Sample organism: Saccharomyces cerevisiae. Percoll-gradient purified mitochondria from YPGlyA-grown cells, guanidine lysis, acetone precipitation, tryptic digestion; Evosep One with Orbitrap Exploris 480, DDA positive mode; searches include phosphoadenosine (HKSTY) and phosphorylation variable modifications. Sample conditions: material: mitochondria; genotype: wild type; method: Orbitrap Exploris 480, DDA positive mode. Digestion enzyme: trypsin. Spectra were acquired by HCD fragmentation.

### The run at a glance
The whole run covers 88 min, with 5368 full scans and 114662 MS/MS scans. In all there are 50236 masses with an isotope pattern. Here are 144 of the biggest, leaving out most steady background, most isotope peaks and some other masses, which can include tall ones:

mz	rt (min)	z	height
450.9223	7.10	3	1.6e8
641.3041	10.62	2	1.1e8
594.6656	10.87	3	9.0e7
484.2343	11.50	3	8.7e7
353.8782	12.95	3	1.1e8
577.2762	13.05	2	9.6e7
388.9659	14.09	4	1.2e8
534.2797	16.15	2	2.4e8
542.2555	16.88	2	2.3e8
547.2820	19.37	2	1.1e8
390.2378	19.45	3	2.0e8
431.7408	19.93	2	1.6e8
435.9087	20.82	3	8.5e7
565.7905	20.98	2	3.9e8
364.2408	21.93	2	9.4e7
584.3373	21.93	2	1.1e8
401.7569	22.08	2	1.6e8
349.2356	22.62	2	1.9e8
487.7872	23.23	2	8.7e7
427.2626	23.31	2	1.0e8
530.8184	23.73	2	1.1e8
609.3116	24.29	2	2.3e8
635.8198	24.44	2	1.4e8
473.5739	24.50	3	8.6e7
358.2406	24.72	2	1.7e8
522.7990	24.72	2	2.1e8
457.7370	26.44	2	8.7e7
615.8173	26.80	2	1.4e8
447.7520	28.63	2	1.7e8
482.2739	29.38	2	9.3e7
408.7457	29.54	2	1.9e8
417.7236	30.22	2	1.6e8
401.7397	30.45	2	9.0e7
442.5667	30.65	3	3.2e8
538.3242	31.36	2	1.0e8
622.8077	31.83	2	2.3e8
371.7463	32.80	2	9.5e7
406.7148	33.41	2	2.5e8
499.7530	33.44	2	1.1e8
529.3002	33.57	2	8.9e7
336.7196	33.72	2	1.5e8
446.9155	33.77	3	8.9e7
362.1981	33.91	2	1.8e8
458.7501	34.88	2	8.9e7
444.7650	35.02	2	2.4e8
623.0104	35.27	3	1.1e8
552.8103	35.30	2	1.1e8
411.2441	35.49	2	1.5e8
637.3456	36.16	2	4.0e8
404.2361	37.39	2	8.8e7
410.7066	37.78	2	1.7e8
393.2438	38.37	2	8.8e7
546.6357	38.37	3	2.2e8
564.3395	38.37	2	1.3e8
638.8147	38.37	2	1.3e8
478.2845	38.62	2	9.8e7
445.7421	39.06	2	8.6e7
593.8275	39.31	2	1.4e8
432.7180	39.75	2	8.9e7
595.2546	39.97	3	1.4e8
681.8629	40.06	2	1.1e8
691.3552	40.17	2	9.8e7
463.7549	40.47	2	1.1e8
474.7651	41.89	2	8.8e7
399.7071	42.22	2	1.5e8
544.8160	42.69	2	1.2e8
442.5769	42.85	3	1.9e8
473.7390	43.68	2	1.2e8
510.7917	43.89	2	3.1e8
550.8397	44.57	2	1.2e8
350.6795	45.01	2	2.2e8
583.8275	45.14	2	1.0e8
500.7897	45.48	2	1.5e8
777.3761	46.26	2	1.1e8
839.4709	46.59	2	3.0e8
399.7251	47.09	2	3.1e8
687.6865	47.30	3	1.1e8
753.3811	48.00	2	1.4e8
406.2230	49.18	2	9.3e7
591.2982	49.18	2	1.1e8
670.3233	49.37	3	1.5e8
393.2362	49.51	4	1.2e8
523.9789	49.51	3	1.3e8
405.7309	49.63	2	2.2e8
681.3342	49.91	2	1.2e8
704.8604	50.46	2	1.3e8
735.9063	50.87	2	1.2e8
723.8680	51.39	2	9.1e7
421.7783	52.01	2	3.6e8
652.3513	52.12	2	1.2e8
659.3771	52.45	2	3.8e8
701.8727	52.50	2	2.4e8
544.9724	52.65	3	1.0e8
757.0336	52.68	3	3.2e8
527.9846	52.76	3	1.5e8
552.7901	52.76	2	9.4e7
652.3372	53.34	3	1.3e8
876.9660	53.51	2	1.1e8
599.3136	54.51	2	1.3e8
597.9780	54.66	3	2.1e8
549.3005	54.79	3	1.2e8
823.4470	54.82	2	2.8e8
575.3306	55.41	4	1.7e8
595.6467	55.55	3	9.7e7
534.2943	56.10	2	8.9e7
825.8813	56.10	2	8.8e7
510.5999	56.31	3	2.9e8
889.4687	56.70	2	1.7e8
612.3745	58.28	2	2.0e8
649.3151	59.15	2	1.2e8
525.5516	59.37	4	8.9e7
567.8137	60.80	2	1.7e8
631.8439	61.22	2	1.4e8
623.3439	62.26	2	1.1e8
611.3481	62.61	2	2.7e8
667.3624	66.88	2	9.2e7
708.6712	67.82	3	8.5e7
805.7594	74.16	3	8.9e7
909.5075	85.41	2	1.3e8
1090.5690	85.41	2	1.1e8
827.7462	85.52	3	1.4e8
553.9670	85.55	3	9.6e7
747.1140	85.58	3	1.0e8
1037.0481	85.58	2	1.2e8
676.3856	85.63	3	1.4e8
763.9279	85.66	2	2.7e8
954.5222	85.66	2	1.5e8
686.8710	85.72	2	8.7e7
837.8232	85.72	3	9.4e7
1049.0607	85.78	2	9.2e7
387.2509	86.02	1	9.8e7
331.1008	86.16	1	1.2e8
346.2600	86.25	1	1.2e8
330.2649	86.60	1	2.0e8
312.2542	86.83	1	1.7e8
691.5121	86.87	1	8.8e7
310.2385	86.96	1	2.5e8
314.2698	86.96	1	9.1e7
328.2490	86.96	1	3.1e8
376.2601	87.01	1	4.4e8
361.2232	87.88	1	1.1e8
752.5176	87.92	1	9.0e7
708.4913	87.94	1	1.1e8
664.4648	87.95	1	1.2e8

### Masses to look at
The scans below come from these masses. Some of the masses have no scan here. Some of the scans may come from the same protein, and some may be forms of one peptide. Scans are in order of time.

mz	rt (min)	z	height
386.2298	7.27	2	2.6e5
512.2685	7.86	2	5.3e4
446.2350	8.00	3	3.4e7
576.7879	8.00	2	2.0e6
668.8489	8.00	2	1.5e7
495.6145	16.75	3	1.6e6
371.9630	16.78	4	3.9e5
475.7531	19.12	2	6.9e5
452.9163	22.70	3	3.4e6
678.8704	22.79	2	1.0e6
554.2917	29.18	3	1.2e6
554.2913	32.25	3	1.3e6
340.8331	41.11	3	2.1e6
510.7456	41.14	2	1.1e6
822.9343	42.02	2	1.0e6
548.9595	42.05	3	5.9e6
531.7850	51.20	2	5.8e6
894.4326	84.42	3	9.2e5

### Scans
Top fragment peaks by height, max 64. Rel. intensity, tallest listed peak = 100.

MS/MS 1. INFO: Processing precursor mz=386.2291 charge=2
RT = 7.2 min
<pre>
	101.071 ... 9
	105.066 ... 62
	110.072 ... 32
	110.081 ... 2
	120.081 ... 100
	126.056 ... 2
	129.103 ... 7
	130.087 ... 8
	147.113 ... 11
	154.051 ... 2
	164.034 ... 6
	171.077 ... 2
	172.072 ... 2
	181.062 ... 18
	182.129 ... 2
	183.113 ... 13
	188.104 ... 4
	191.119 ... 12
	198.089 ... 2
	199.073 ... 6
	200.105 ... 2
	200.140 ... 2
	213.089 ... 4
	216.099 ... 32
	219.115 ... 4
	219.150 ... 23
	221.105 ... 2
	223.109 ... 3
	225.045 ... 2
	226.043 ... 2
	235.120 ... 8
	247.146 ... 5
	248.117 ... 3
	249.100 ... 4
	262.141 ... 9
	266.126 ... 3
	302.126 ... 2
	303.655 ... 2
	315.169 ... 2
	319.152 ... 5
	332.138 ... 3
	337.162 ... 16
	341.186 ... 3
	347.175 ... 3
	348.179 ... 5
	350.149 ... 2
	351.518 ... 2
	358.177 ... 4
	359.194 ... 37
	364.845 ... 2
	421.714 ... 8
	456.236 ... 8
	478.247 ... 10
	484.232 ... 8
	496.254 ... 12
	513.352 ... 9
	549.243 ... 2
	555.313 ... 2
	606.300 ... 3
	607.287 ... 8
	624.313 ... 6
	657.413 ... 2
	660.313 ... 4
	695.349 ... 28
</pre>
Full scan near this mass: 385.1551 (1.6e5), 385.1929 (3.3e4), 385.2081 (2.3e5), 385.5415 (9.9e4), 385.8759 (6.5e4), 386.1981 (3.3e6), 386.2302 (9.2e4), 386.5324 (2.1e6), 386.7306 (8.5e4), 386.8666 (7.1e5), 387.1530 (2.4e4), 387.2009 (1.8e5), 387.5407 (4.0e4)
Peak assignments: y1 (147.113), y4 (513.352), y1-NH3 (130.087), y1-H2O (129.103), b3 (172.072), y6 (657.413)
Candidate: GGGSPIRK [low, 45%] / none of these [low, 55%]
From: Ferrochelatase, mitochondrial (HEM15, P16622), if the peptide is right

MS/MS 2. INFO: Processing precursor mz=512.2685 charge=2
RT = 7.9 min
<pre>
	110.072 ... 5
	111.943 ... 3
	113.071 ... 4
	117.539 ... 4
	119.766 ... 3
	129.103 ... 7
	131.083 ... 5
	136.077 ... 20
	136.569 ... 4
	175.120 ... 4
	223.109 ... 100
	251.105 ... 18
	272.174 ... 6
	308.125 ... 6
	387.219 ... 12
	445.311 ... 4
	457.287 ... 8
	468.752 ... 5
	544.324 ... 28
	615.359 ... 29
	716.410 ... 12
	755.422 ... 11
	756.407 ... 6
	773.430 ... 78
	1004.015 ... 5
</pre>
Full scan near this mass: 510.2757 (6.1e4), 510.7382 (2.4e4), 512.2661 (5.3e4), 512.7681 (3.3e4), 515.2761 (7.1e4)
Peak assignments: a2 (223.109), y8 (773.430), y6 (615.359), y5 (544.324), Imm-Y (136.077), b2 (251.105), y7 (716.410), y8^2+ (387.219), y8-H2O (755.422), y4 (457.287), b3 (308.125), y2 (272.174), y8-NH3 (756.407), y9^2+ (468.752), y1 (175.120)
Candidate: SYGTASGKPR [very high, 99%]
From: Peptidyl-prolyl cis-trans isomerase C, mitochondrial (CPR3, P25719)

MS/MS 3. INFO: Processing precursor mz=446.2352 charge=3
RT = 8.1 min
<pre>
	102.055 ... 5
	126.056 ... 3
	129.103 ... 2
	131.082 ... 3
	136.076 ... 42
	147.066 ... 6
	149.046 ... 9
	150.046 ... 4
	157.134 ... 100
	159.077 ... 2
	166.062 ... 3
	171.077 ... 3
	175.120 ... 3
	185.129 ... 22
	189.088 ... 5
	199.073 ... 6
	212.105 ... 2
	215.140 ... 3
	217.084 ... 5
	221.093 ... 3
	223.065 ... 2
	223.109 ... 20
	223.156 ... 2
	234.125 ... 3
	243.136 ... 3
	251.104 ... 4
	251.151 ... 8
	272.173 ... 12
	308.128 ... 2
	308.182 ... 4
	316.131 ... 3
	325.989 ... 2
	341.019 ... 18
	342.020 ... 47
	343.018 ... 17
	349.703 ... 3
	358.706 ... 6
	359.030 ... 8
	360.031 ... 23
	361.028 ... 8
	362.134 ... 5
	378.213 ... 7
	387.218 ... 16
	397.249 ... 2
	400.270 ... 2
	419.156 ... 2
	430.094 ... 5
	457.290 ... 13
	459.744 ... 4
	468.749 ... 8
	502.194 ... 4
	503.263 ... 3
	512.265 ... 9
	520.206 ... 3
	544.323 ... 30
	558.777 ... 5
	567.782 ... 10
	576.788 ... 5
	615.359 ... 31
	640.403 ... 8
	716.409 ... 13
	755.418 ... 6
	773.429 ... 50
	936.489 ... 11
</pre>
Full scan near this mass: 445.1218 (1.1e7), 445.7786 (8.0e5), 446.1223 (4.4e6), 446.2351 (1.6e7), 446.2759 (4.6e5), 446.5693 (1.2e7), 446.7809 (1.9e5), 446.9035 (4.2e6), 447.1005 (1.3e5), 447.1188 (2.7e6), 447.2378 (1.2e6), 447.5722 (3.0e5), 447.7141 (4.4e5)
Relative to scan 2, this peptide measures about 313.16 Da heavier. Shared peaks include that scan's y2, y4, y5, y6, y7, y8, y8^2+ and y9^2+.
Peak assignments: a2 (157.134), y8 (773.429), Imm-Y (136.076), y6 (615.359), y5 (544.323), b2 (185.129), internal-SY-CO (223.109), y8^2+ (387.218), y7 (716.409), y4 (457.290), y2 (272.173), y9 (936.489), y11-H2O^2+ (567.782), y10^2+ (512.265), y9^2+ (468.749), y8-H2O^2+ (378.213), y8-H2O (755.418), internal-ES-H2O (199.073), y7^2+ (358.706), internal-ES (217.084), internal-ES-CO (189.088), Imm-E (102.055), y11^2+ (576.788), y9-H2O^2+ (459.744), y6^2+ (308.182), internal-SY (251.104), y1 (175.120), internal-IE-CO (215.140), y10-H2O^2+ (503.263), internal-YG (221.093), internal-IE (243.136), y7-H2O^2+ (349.703), internal-GT-CO (131.082), internal-GT (159.077), y3 (400.270)
Candidate: AIESYGTASGKPR [very high, 99%]
From: Peptidyl-prolyl cis-trans isomerase C, mitochondrial (CPR3, P25719)

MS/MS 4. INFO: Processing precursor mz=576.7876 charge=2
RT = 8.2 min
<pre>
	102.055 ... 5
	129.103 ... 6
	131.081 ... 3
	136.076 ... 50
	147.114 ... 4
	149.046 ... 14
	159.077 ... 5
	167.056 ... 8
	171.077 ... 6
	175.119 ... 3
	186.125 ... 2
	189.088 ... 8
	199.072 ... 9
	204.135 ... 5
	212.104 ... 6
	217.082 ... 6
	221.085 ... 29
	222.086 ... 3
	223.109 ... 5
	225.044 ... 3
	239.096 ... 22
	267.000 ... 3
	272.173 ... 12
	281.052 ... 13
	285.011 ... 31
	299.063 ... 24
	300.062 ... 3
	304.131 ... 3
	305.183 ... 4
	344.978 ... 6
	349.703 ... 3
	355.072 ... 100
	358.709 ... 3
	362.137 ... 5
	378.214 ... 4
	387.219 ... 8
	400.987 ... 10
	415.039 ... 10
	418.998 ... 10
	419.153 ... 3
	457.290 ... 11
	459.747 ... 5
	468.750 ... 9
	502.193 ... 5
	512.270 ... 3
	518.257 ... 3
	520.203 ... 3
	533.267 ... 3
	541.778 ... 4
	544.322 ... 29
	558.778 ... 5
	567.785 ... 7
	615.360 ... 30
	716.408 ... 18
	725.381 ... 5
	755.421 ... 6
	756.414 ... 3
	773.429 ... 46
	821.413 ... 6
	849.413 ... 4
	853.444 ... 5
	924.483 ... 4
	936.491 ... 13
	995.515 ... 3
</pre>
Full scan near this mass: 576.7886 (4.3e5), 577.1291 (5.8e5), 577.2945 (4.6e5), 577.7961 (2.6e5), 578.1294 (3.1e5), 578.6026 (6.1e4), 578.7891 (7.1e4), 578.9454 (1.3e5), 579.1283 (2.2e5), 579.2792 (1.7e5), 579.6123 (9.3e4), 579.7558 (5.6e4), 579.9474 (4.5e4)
Against scan 2, this peptide measures about 129.04 Da heavier. The peaks in common include scan 2's y2, y4, y5, y6, y7, y8, y8^2+ and y9^2+.
Peak assignments: Imm-Y (136.076), y8 (773.429), y6 (615.360), y5 (544.322), y7 (716.408), y9 (936.491), y2 (272.173), y4 (457.290), y9^2+ (468.750), b2-H2O (199.072), y8^2+ (387.219), a2 (189.088), precursor-H2O^2+ (567.785), b2 (217.082), y8-H2O (755.421), a1 (102.055), b3-H2O (362.137), y9-H2O^2+ (459.747), internal-GT (159.077), y8-H2O^2+ (378.214), internal-GT-CO (131.081), y10^2+ (512.270), y7^2+ (358.709), b5-H2O (520.203), y1 (175.119), b4-H2O (419.153), y7-H2O^2+ (349.703), internal-GK (186.125)
Candidate: ESYGTASGKPR [very high, 99%]
From: Peptidyl-prolyl cis-trans isomerase C, mitochondrial (CPR3, P25719)

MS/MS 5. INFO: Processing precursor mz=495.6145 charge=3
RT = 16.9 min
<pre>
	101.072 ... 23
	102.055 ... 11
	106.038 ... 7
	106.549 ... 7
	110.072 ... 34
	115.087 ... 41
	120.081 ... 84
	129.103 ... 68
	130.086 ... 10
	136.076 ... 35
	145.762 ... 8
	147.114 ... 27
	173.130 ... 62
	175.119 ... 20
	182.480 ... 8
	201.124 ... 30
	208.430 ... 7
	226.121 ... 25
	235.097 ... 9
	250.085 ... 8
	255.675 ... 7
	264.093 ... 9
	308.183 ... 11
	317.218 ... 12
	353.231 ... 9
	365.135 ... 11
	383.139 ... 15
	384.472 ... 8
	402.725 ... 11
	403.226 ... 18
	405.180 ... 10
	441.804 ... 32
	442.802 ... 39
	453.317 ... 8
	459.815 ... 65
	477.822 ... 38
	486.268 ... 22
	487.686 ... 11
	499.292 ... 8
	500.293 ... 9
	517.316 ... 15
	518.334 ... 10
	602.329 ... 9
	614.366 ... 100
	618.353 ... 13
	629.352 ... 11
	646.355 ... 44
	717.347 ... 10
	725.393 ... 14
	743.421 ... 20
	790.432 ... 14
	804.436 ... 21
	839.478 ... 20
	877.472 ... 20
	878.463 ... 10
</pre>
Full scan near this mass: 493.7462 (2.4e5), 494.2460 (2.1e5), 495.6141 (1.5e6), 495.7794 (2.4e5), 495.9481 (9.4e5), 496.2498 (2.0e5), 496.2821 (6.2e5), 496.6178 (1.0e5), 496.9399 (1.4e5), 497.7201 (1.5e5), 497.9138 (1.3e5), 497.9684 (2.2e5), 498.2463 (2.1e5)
Peak assignments: y5 (614.366), Imm-F (120.081), y1-H2O (129.103), b5 (646.355), y1 (147.114), Imm-Q (101.072), b6 (743.421), y7 (839.478), y4 (517.316), b6-H2O (725.393), Imm-E (102.055), internal-QEF (405.180), y1-NH3 (130.086), y4-NH3 (500.293), internal-PVR (353.231), b4 (499.292)
Candidate: KLQEFPQPVRDK [very high, 99%]
From: Ferrochelatase, mitochondrial (HEM15, P16622)

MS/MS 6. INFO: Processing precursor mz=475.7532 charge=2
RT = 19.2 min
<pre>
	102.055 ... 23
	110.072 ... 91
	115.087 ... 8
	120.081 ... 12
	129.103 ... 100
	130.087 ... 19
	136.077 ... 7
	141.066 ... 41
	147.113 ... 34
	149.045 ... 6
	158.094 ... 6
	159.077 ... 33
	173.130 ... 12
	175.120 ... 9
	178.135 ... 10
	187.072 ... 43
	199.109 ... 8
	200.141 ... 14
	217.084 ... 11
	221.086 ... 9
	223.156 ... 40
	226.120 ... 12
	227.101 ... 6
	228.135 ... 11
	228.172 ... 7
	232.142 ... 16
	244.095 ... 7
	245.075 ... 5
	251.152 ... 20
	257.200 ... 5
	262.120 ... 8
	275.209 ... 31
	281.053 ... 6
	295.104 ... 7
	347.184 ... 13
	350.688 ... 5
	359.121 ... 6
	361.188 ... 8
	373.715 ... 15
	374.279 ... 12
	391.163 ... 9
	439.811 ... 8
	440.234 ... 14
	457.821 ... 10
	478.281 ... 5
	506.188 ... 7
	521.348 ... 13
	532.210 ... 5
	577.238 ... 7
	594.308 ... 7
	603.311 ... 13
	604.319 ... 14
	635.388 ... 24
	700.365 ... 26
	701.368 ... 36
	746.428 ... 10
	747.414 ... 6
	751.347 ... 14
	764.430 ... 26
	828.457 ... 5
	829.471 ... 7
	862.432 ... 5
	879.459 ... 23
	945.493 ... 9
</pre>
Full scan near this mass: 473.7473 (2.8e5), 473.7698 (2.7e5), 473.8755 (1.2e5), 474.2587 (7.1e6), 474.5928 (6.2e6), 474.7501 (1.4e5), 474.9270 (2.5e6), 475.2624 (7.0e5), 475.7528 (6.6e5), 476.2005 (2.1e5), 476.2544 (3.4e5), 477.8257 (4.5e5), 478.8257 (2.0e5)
Peak assignments: y1-H2O (129.103), b2 (187.072), y1 (147.113), a2 (159.077), y2 (275.209), y6 (764.430), y5 (635.388), Imm-E (102.055), y7 (879.459), y1-NH3 (130.087), y6-H2O^2+ (373.715), y7^2+ (440.234), y4 (521.348), Imm-F (120.081), y3 (374.279), y6-H2O (746.428), internal-ENF (391.163), internal-NFV (361.188), internal-DENF (506.188), internal-DEN (359.121), y7-NH3 (862.432), y2-H2O (257.200)
Candidate: ADENFVKK [very high, 99%]
From: Peptidyl-prolyl cis-trans isomerase C, mitochondrial (CPR3, P25719)

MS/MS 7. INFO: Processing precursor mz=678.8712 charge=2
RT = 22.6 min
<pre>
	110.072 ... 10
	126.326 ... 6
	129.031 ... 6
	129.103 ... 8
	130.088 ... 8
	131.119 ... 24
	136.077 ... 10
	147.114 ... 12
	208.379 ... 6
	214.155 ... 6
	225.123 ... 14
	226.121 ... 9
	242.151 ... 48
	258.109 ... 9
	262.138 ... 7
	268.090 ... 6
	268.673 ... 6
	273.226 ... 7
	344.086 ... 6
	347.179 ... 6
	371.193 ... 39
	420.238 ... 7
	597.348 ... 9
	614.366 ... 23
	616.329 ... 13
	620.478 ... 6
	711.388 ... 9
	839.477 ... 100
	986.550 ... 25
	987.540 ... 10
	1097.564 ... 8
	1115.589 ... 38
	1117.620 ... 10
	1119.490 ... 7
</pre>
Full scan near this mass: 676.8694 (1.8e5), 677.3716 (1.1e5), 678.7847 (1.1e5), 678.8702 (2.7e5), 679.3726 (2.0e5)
Against scan 5, the neutral mass is about 128.09 Da lighter. The peaks in common include that scan's y1, y5 and y7. Shifted by that mass: that scan's b4 to 371.193 (b3 here).
Peak assignments: y7 (839.477), b2 (242.151), b3 (371.193), y9 (1115.589), y8 (986.550), y5 (614.366), b2-NH3 (225.123), y1 (147.114), internal-QE (258.109), internal-PQ (226.121), y1-H2O (129.103), y1-NH3 (130.088), y2 (262.138), y7^2+ (420.238), a2 (214.155)
Candidate: LQEFPQPVRDK [very high, 99%]
From: Ferrochelatase, mitochondrial (HEM15, P16622)

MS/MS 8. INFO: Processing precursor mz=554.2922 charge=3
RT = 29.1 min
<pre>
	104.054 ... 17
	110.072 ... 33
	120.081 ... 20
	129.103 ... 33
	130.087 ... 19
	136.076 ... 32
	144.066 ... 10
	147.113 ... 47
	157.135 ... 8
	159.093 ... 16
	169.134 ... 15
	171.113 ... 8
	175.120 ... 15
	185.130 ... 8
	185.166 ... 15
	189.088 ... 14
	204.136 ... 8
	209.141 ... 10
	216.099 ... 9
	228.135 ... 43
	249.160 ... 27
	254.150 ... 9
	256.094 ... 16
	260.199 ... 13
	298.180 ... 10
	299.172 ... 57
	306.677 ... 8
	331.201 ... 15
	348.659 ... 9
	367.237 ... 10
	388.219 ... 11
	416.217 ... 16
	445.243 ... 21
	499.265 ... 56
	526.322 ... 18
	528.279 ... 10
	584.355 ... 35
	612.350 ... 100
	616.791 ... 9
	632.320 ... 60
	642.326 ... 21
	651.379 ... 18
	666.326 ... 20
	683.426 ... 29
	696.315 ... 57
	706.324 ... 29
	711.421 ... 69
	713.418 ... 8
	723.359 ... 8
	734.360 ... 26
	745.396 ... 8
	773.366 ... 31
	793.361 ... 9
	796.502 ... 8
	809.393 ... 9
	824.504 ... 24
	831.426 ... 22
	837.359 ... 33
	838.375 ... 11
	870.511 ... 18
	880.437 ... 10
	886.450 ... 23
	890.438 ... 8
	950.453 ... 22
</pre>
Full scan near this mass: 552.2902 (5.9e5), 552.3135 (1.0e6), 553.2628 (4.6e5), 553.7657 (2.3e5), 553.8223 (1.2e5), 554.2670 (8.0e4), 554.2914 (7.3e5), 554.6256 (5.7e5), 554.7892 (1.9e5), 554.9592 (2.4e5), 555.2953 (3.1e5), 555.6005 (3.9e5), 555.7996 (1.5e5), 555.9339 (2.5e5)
Peak assignments: b6 (612.350), b7 (711.421), b5 (499.265), y1 (147.113), a6 (584.355), y1-H2O (129.103), y8 (837.359), y8-CH4SO (773.366), a7 (683.426), y7 (706.324), b8 (824.504), y9-CH4SO (886.450), y9 (950.453), y7-CH4SO (642.326), y5 (445.243), y1-NH3 (130.087), Imm-M (104.054), y3 (331.201), y4 (388.219), y6-CH4SO (528.279), b6^2+ (306.677)
Candidate: RSPTGIVLMNM(ox)GGPSK [high, 95%]
From: Ferrochelatase, mitochondrial (HEM15, P16622)

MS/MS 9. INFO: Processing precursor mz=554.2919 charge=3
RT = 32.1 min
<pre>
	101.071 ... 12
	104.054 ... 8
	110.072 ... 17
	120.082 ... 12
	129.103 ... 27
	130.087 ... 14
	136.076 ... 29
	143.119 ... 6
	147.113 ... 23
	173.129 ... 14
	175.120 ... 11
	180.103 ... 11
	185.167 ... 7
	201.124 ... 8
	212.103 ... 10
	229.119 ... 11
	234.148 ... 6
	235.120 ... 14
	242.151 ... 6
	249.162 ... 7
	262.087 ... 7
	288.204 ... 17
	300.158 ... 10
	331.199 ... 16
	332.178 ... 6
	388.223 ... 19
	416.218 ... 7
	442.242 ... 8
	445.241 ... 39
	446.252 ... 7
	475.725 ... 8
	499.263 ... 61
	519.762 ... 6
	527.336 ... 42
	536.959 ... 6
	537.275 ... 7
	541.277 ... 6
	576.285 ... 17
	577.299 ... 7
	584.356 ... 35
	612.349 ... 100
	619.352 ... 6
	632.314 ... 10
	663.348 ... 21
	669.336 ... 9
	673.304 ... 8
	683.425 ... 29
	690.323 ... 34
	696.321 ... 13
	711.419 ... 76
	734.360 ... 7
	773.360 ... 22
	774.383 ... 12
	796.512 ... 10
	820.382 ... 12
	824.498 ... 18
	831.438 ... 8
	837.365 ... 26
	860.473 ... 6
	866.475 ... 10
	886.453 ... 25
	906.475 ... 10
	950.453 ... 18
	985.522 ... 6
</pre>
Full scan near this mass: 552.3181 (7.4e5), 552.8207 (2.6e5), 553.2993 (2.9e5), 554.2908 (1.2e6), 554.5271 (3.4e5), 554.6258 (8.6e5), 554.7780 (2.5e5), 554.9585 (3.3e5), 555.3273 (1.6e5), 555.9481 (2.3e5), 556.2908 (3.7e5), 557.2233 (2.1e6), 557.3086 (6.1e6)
The same precursor as scan 8, but 3 min later. A modification may sit on another residue here, which would move the fragments between the two sites. The peaks in common include scan 8's b7, b8, y1, y3, y4, y5, y8 and y9.
Peak assignments: b6 (612.349), b7 (711.419), b5 (499.263), y5 (445.241), a6 (584.356), y7 (690.323), a7 (683.425), y1-H2O (129.103), y8 (837.365), y9-CH4SO (886.453), y1 (147.113), y8-CH4SO (773.360), y4 (388.223), y9 (950.453), b8 (824.498), y6 (576.285), y3 (331.199), y1-NH3 (130.087), a8 (796.512), internal-GGP (212.103), y7-NH3 (673.304), y9^2+ (475.725), b4 (442.242), Imm-M (104.054), internal-M(ox)N (262.087), y10-CH4SO (985.522), y2 (234.148)
Candidate: RSPTGIVLM(ox)NMGGPSK [very high, 99%]
From: Ferrochelatase, mitochondrial (HEM15, P16622)

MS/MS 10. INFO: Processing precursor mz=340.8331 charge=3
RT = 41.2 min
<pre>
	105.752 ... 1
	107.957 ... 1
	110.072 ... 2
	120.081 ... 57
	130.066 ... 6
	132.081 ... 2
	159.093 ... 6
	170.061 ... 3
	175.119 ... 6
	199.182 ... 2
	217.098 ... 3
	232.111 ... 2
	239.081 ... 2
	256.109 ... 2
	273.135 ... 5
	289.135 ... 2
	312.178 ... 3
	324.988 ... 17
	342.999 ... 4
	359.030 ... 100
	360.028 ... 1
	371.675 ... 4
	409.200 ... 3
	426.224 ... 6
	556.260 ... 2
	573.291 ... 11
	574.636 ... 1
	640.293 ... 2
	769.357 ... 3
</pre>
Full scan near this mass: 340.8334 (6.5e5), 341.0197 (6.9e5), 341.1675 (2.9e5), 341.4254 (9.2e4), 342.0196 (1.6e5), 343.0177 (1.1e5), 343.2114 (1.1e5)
Peak assignments: Imm-F (120.081), y4 (573.291), y3 (426.224), Imm-W (159.093), y1 (175.119), y5-NH3^2+ (371.675), y2 (312.178), y3-NH3 (409.200), y4-NH3 (556.260), Imm-H (110.072)
Candidate: FNWFNHR [very high, 98%]
From: Mitochondrial import protein 1 (MIM1, Q08176)

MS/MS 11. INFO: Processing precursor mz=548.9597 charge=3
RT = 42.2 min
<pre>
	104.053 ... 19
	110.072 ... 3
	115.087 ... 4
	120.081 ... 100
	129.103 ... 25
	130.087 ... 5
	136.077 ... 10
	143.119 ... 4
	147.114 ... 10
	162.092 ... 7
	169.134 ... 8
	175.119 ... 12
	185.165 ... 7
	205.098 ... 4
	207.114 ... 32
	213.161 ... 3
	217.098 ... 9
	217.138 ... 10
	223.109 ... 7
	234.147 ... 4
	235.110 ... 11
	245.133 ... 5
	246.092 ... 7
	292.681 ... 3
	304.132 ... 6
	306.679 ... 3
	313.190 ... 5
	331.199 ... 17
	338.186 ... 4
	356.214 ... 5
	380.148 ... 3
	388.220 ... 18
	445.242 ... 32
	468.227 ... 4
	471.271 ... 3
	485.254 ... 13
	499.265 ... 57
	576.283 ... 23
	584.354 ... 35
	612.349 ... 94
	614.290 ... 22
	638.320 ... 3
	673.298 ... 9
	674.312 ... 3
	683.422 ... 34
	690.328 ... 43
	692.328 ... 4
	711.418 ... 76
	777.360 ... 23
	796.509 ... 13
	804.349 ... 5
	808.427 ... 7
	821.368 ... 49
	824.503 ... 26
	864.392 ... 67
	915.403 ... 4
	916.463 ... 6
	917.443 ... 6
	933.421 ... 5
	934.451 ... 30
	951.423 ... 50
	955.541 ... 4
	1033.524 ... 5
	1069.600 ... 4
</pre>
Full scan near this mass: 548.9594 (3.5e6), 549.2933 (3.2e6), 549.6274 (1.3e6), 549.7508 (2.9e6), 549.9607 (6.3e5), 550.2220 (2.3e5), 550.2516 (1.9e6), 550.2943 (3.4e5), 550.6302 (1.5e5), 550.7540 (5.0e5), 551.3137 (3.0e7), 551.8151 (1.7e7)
Against scan 9, the neutral mass is about 16.00 Da lighter. Shared peaks include that scan's b8, y1, y2, y3, y4, y5, y6 and y7. Shifted by that mass: scan 9's y8 to 821.368, y9 to 934.451.
Peak assignments: b6 (612.349), b7 (711.418), b5 (499.265), y8 (821.368), y7 (690.328), a6 (584.354), a7 (683.422), y5 (445.242), y9 (934.451), b8 (824.503), y1-H2O (129.103), y6 (576.283), Imm-M (104.053), y4 (388.220), y3 (331.199), a8 (796.509), y1 (147.114), internal-LM-CO (217.138), y7-NH3 (673.298), internal-IV-CO (185.165), internal-MN (246.092), y8-NH3 (804.349), y1-NH3 (130.087), internal-LM (245.133), y3-H2O (313.190), b7^2+ (356.214), y10 (1033.524), b9 (955.541), y2 (234.147), a5 (471.271), internal-IV (213.161), b6^2+ (306.679)
Candidate: RSPTGIVLMNMGGPSK [very high, 99%]
From: Ferrochelatase, mitochondrial (HEM15, P16622)
Probable second peptide in the scan: FSSYEFYR, charge 2, m/z 549.75; its peaks: y1 (175.119), b2 (235.110), y2 (338.186), y3 (485.254), y5 (777.360), y6 (864.392), y7 (951.423)

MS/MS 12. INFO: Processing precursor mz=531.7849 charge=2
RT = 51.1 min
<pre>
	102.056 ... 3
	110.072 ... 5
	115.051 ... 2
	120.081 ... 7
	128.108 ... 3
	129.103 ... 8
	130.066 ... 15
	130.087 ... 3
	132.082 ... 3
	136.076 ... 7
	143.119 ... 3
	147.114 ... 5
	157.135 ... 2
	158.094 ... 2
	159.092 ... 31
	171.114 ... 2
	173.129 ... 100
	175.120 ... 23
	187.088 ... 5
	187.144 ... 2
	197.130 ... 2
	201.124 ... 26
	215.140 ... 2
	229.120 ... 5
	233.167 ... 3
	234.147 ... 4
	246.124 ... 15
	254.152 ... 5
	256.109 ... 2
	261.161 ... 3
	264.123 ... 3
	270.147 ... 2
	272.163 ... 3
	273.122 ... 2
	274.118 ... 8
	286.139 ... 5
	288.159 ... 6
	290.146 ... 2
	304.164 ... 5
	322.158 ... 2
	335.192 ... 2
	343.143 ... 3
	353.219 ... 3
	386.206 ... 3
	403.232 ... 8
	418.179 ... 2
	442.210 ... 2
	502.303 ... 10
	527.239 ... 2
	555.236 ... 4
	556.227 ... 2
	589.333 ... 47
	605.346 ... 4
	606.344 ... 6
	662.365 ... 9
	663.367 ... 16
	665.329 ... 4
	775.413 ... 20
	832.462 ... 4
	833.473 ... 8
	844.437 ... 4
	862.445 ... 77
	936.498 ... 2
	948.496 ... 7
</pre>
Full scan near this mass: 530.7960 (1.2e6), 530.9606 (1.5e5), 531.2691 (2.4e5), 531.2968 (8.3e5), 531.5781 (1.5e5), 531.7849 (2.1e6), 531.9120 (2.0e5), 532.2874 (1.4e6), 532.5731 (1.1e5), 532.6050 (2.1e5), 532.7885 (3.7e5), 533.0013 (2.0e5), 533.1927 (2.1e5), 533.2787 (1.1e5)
Peak assignments: a2 (173.129), y7 (862.445), y5 (589.333), Imm-W (159.092), b2 (201.124), y1 (175.120), y6 (775.413), internal-SW-CO (246.124), y4 (502.303), internal-SW (274.118), y3 (403.232), b3 (288.159), internal-ID (229.120), y7-H2O (844.437), y3-NH3 (386.206), b3-H2O (270.147), y2 (290.146), y2-NH3 (273.122), y1-NH3 (158.094), internal-SW-H2O (256.109)
Candidate: SISWSVIDR [very high, 99%]
From: Ferrochelatase, mitochondrial (HEM15, P16622)

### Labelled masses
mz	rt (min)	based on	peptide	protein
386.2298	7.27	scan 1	GGGSPIRK (only a guess)	HEM15, if the peptide is right
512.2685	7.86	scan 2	SYGTASGKPR	CPR3
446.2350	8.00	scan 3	AIESYGTASGKPR	CPR3
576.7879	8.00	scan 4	ESYGTASGKPR	CPR3
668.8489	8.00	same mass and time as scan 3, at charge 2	AIESYGTASGKPR	CPR3
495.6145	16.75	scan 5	KLQEFPQPVRDK	HEM15
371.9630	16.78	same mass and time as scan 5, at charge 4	KLQEFPQPVRDK	HEM15
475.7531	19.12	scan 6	ADENFVKK	CPR3
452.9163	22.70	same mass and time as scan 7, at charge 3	LQEFPQPVRDK	HEM15
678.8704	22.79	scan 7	LQEFPQPVRDK	HEM15
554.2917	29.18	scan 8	RSPTGIVLMNM(ox)GGPSK	HEM15
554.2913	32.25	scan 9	RSPTGIVLM(ox)NMGGPSK	HEM15
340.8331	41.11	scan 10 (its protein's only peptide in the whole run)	FNWFNHR	MIM1 (rests on one peptide)
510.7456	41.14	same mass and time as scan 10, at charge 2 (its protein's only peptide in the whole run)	FNWFNHR	MIM1 (rests on one peptide)
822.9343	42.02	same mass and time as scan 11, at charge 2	RSPTGIVLMNMGGPSK	HEM15
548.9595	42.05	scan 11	RSPTGIVLMNMGGPSK	HEM15
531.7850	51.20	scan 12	SISWSVIDR	HEM15
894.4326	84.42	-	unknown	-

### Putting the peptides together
- Scans 2, 3, 4 and 6: 4 peptides of Peptidyl-prolyl cis-trans isomerase C, mitochondrial (CPR3, P25719). These scans cover residues 102-109 and 159-171 of its 182 residues.
- Scans 5, 7, 8, 9, 11 and 12: 4 peptides of Ferrochelatase, mitochondrial (HEM15, P16622). These scans cover residues 36-51, 190-198 and 216-227 of its 393 residues. Scan 1 may belong here too.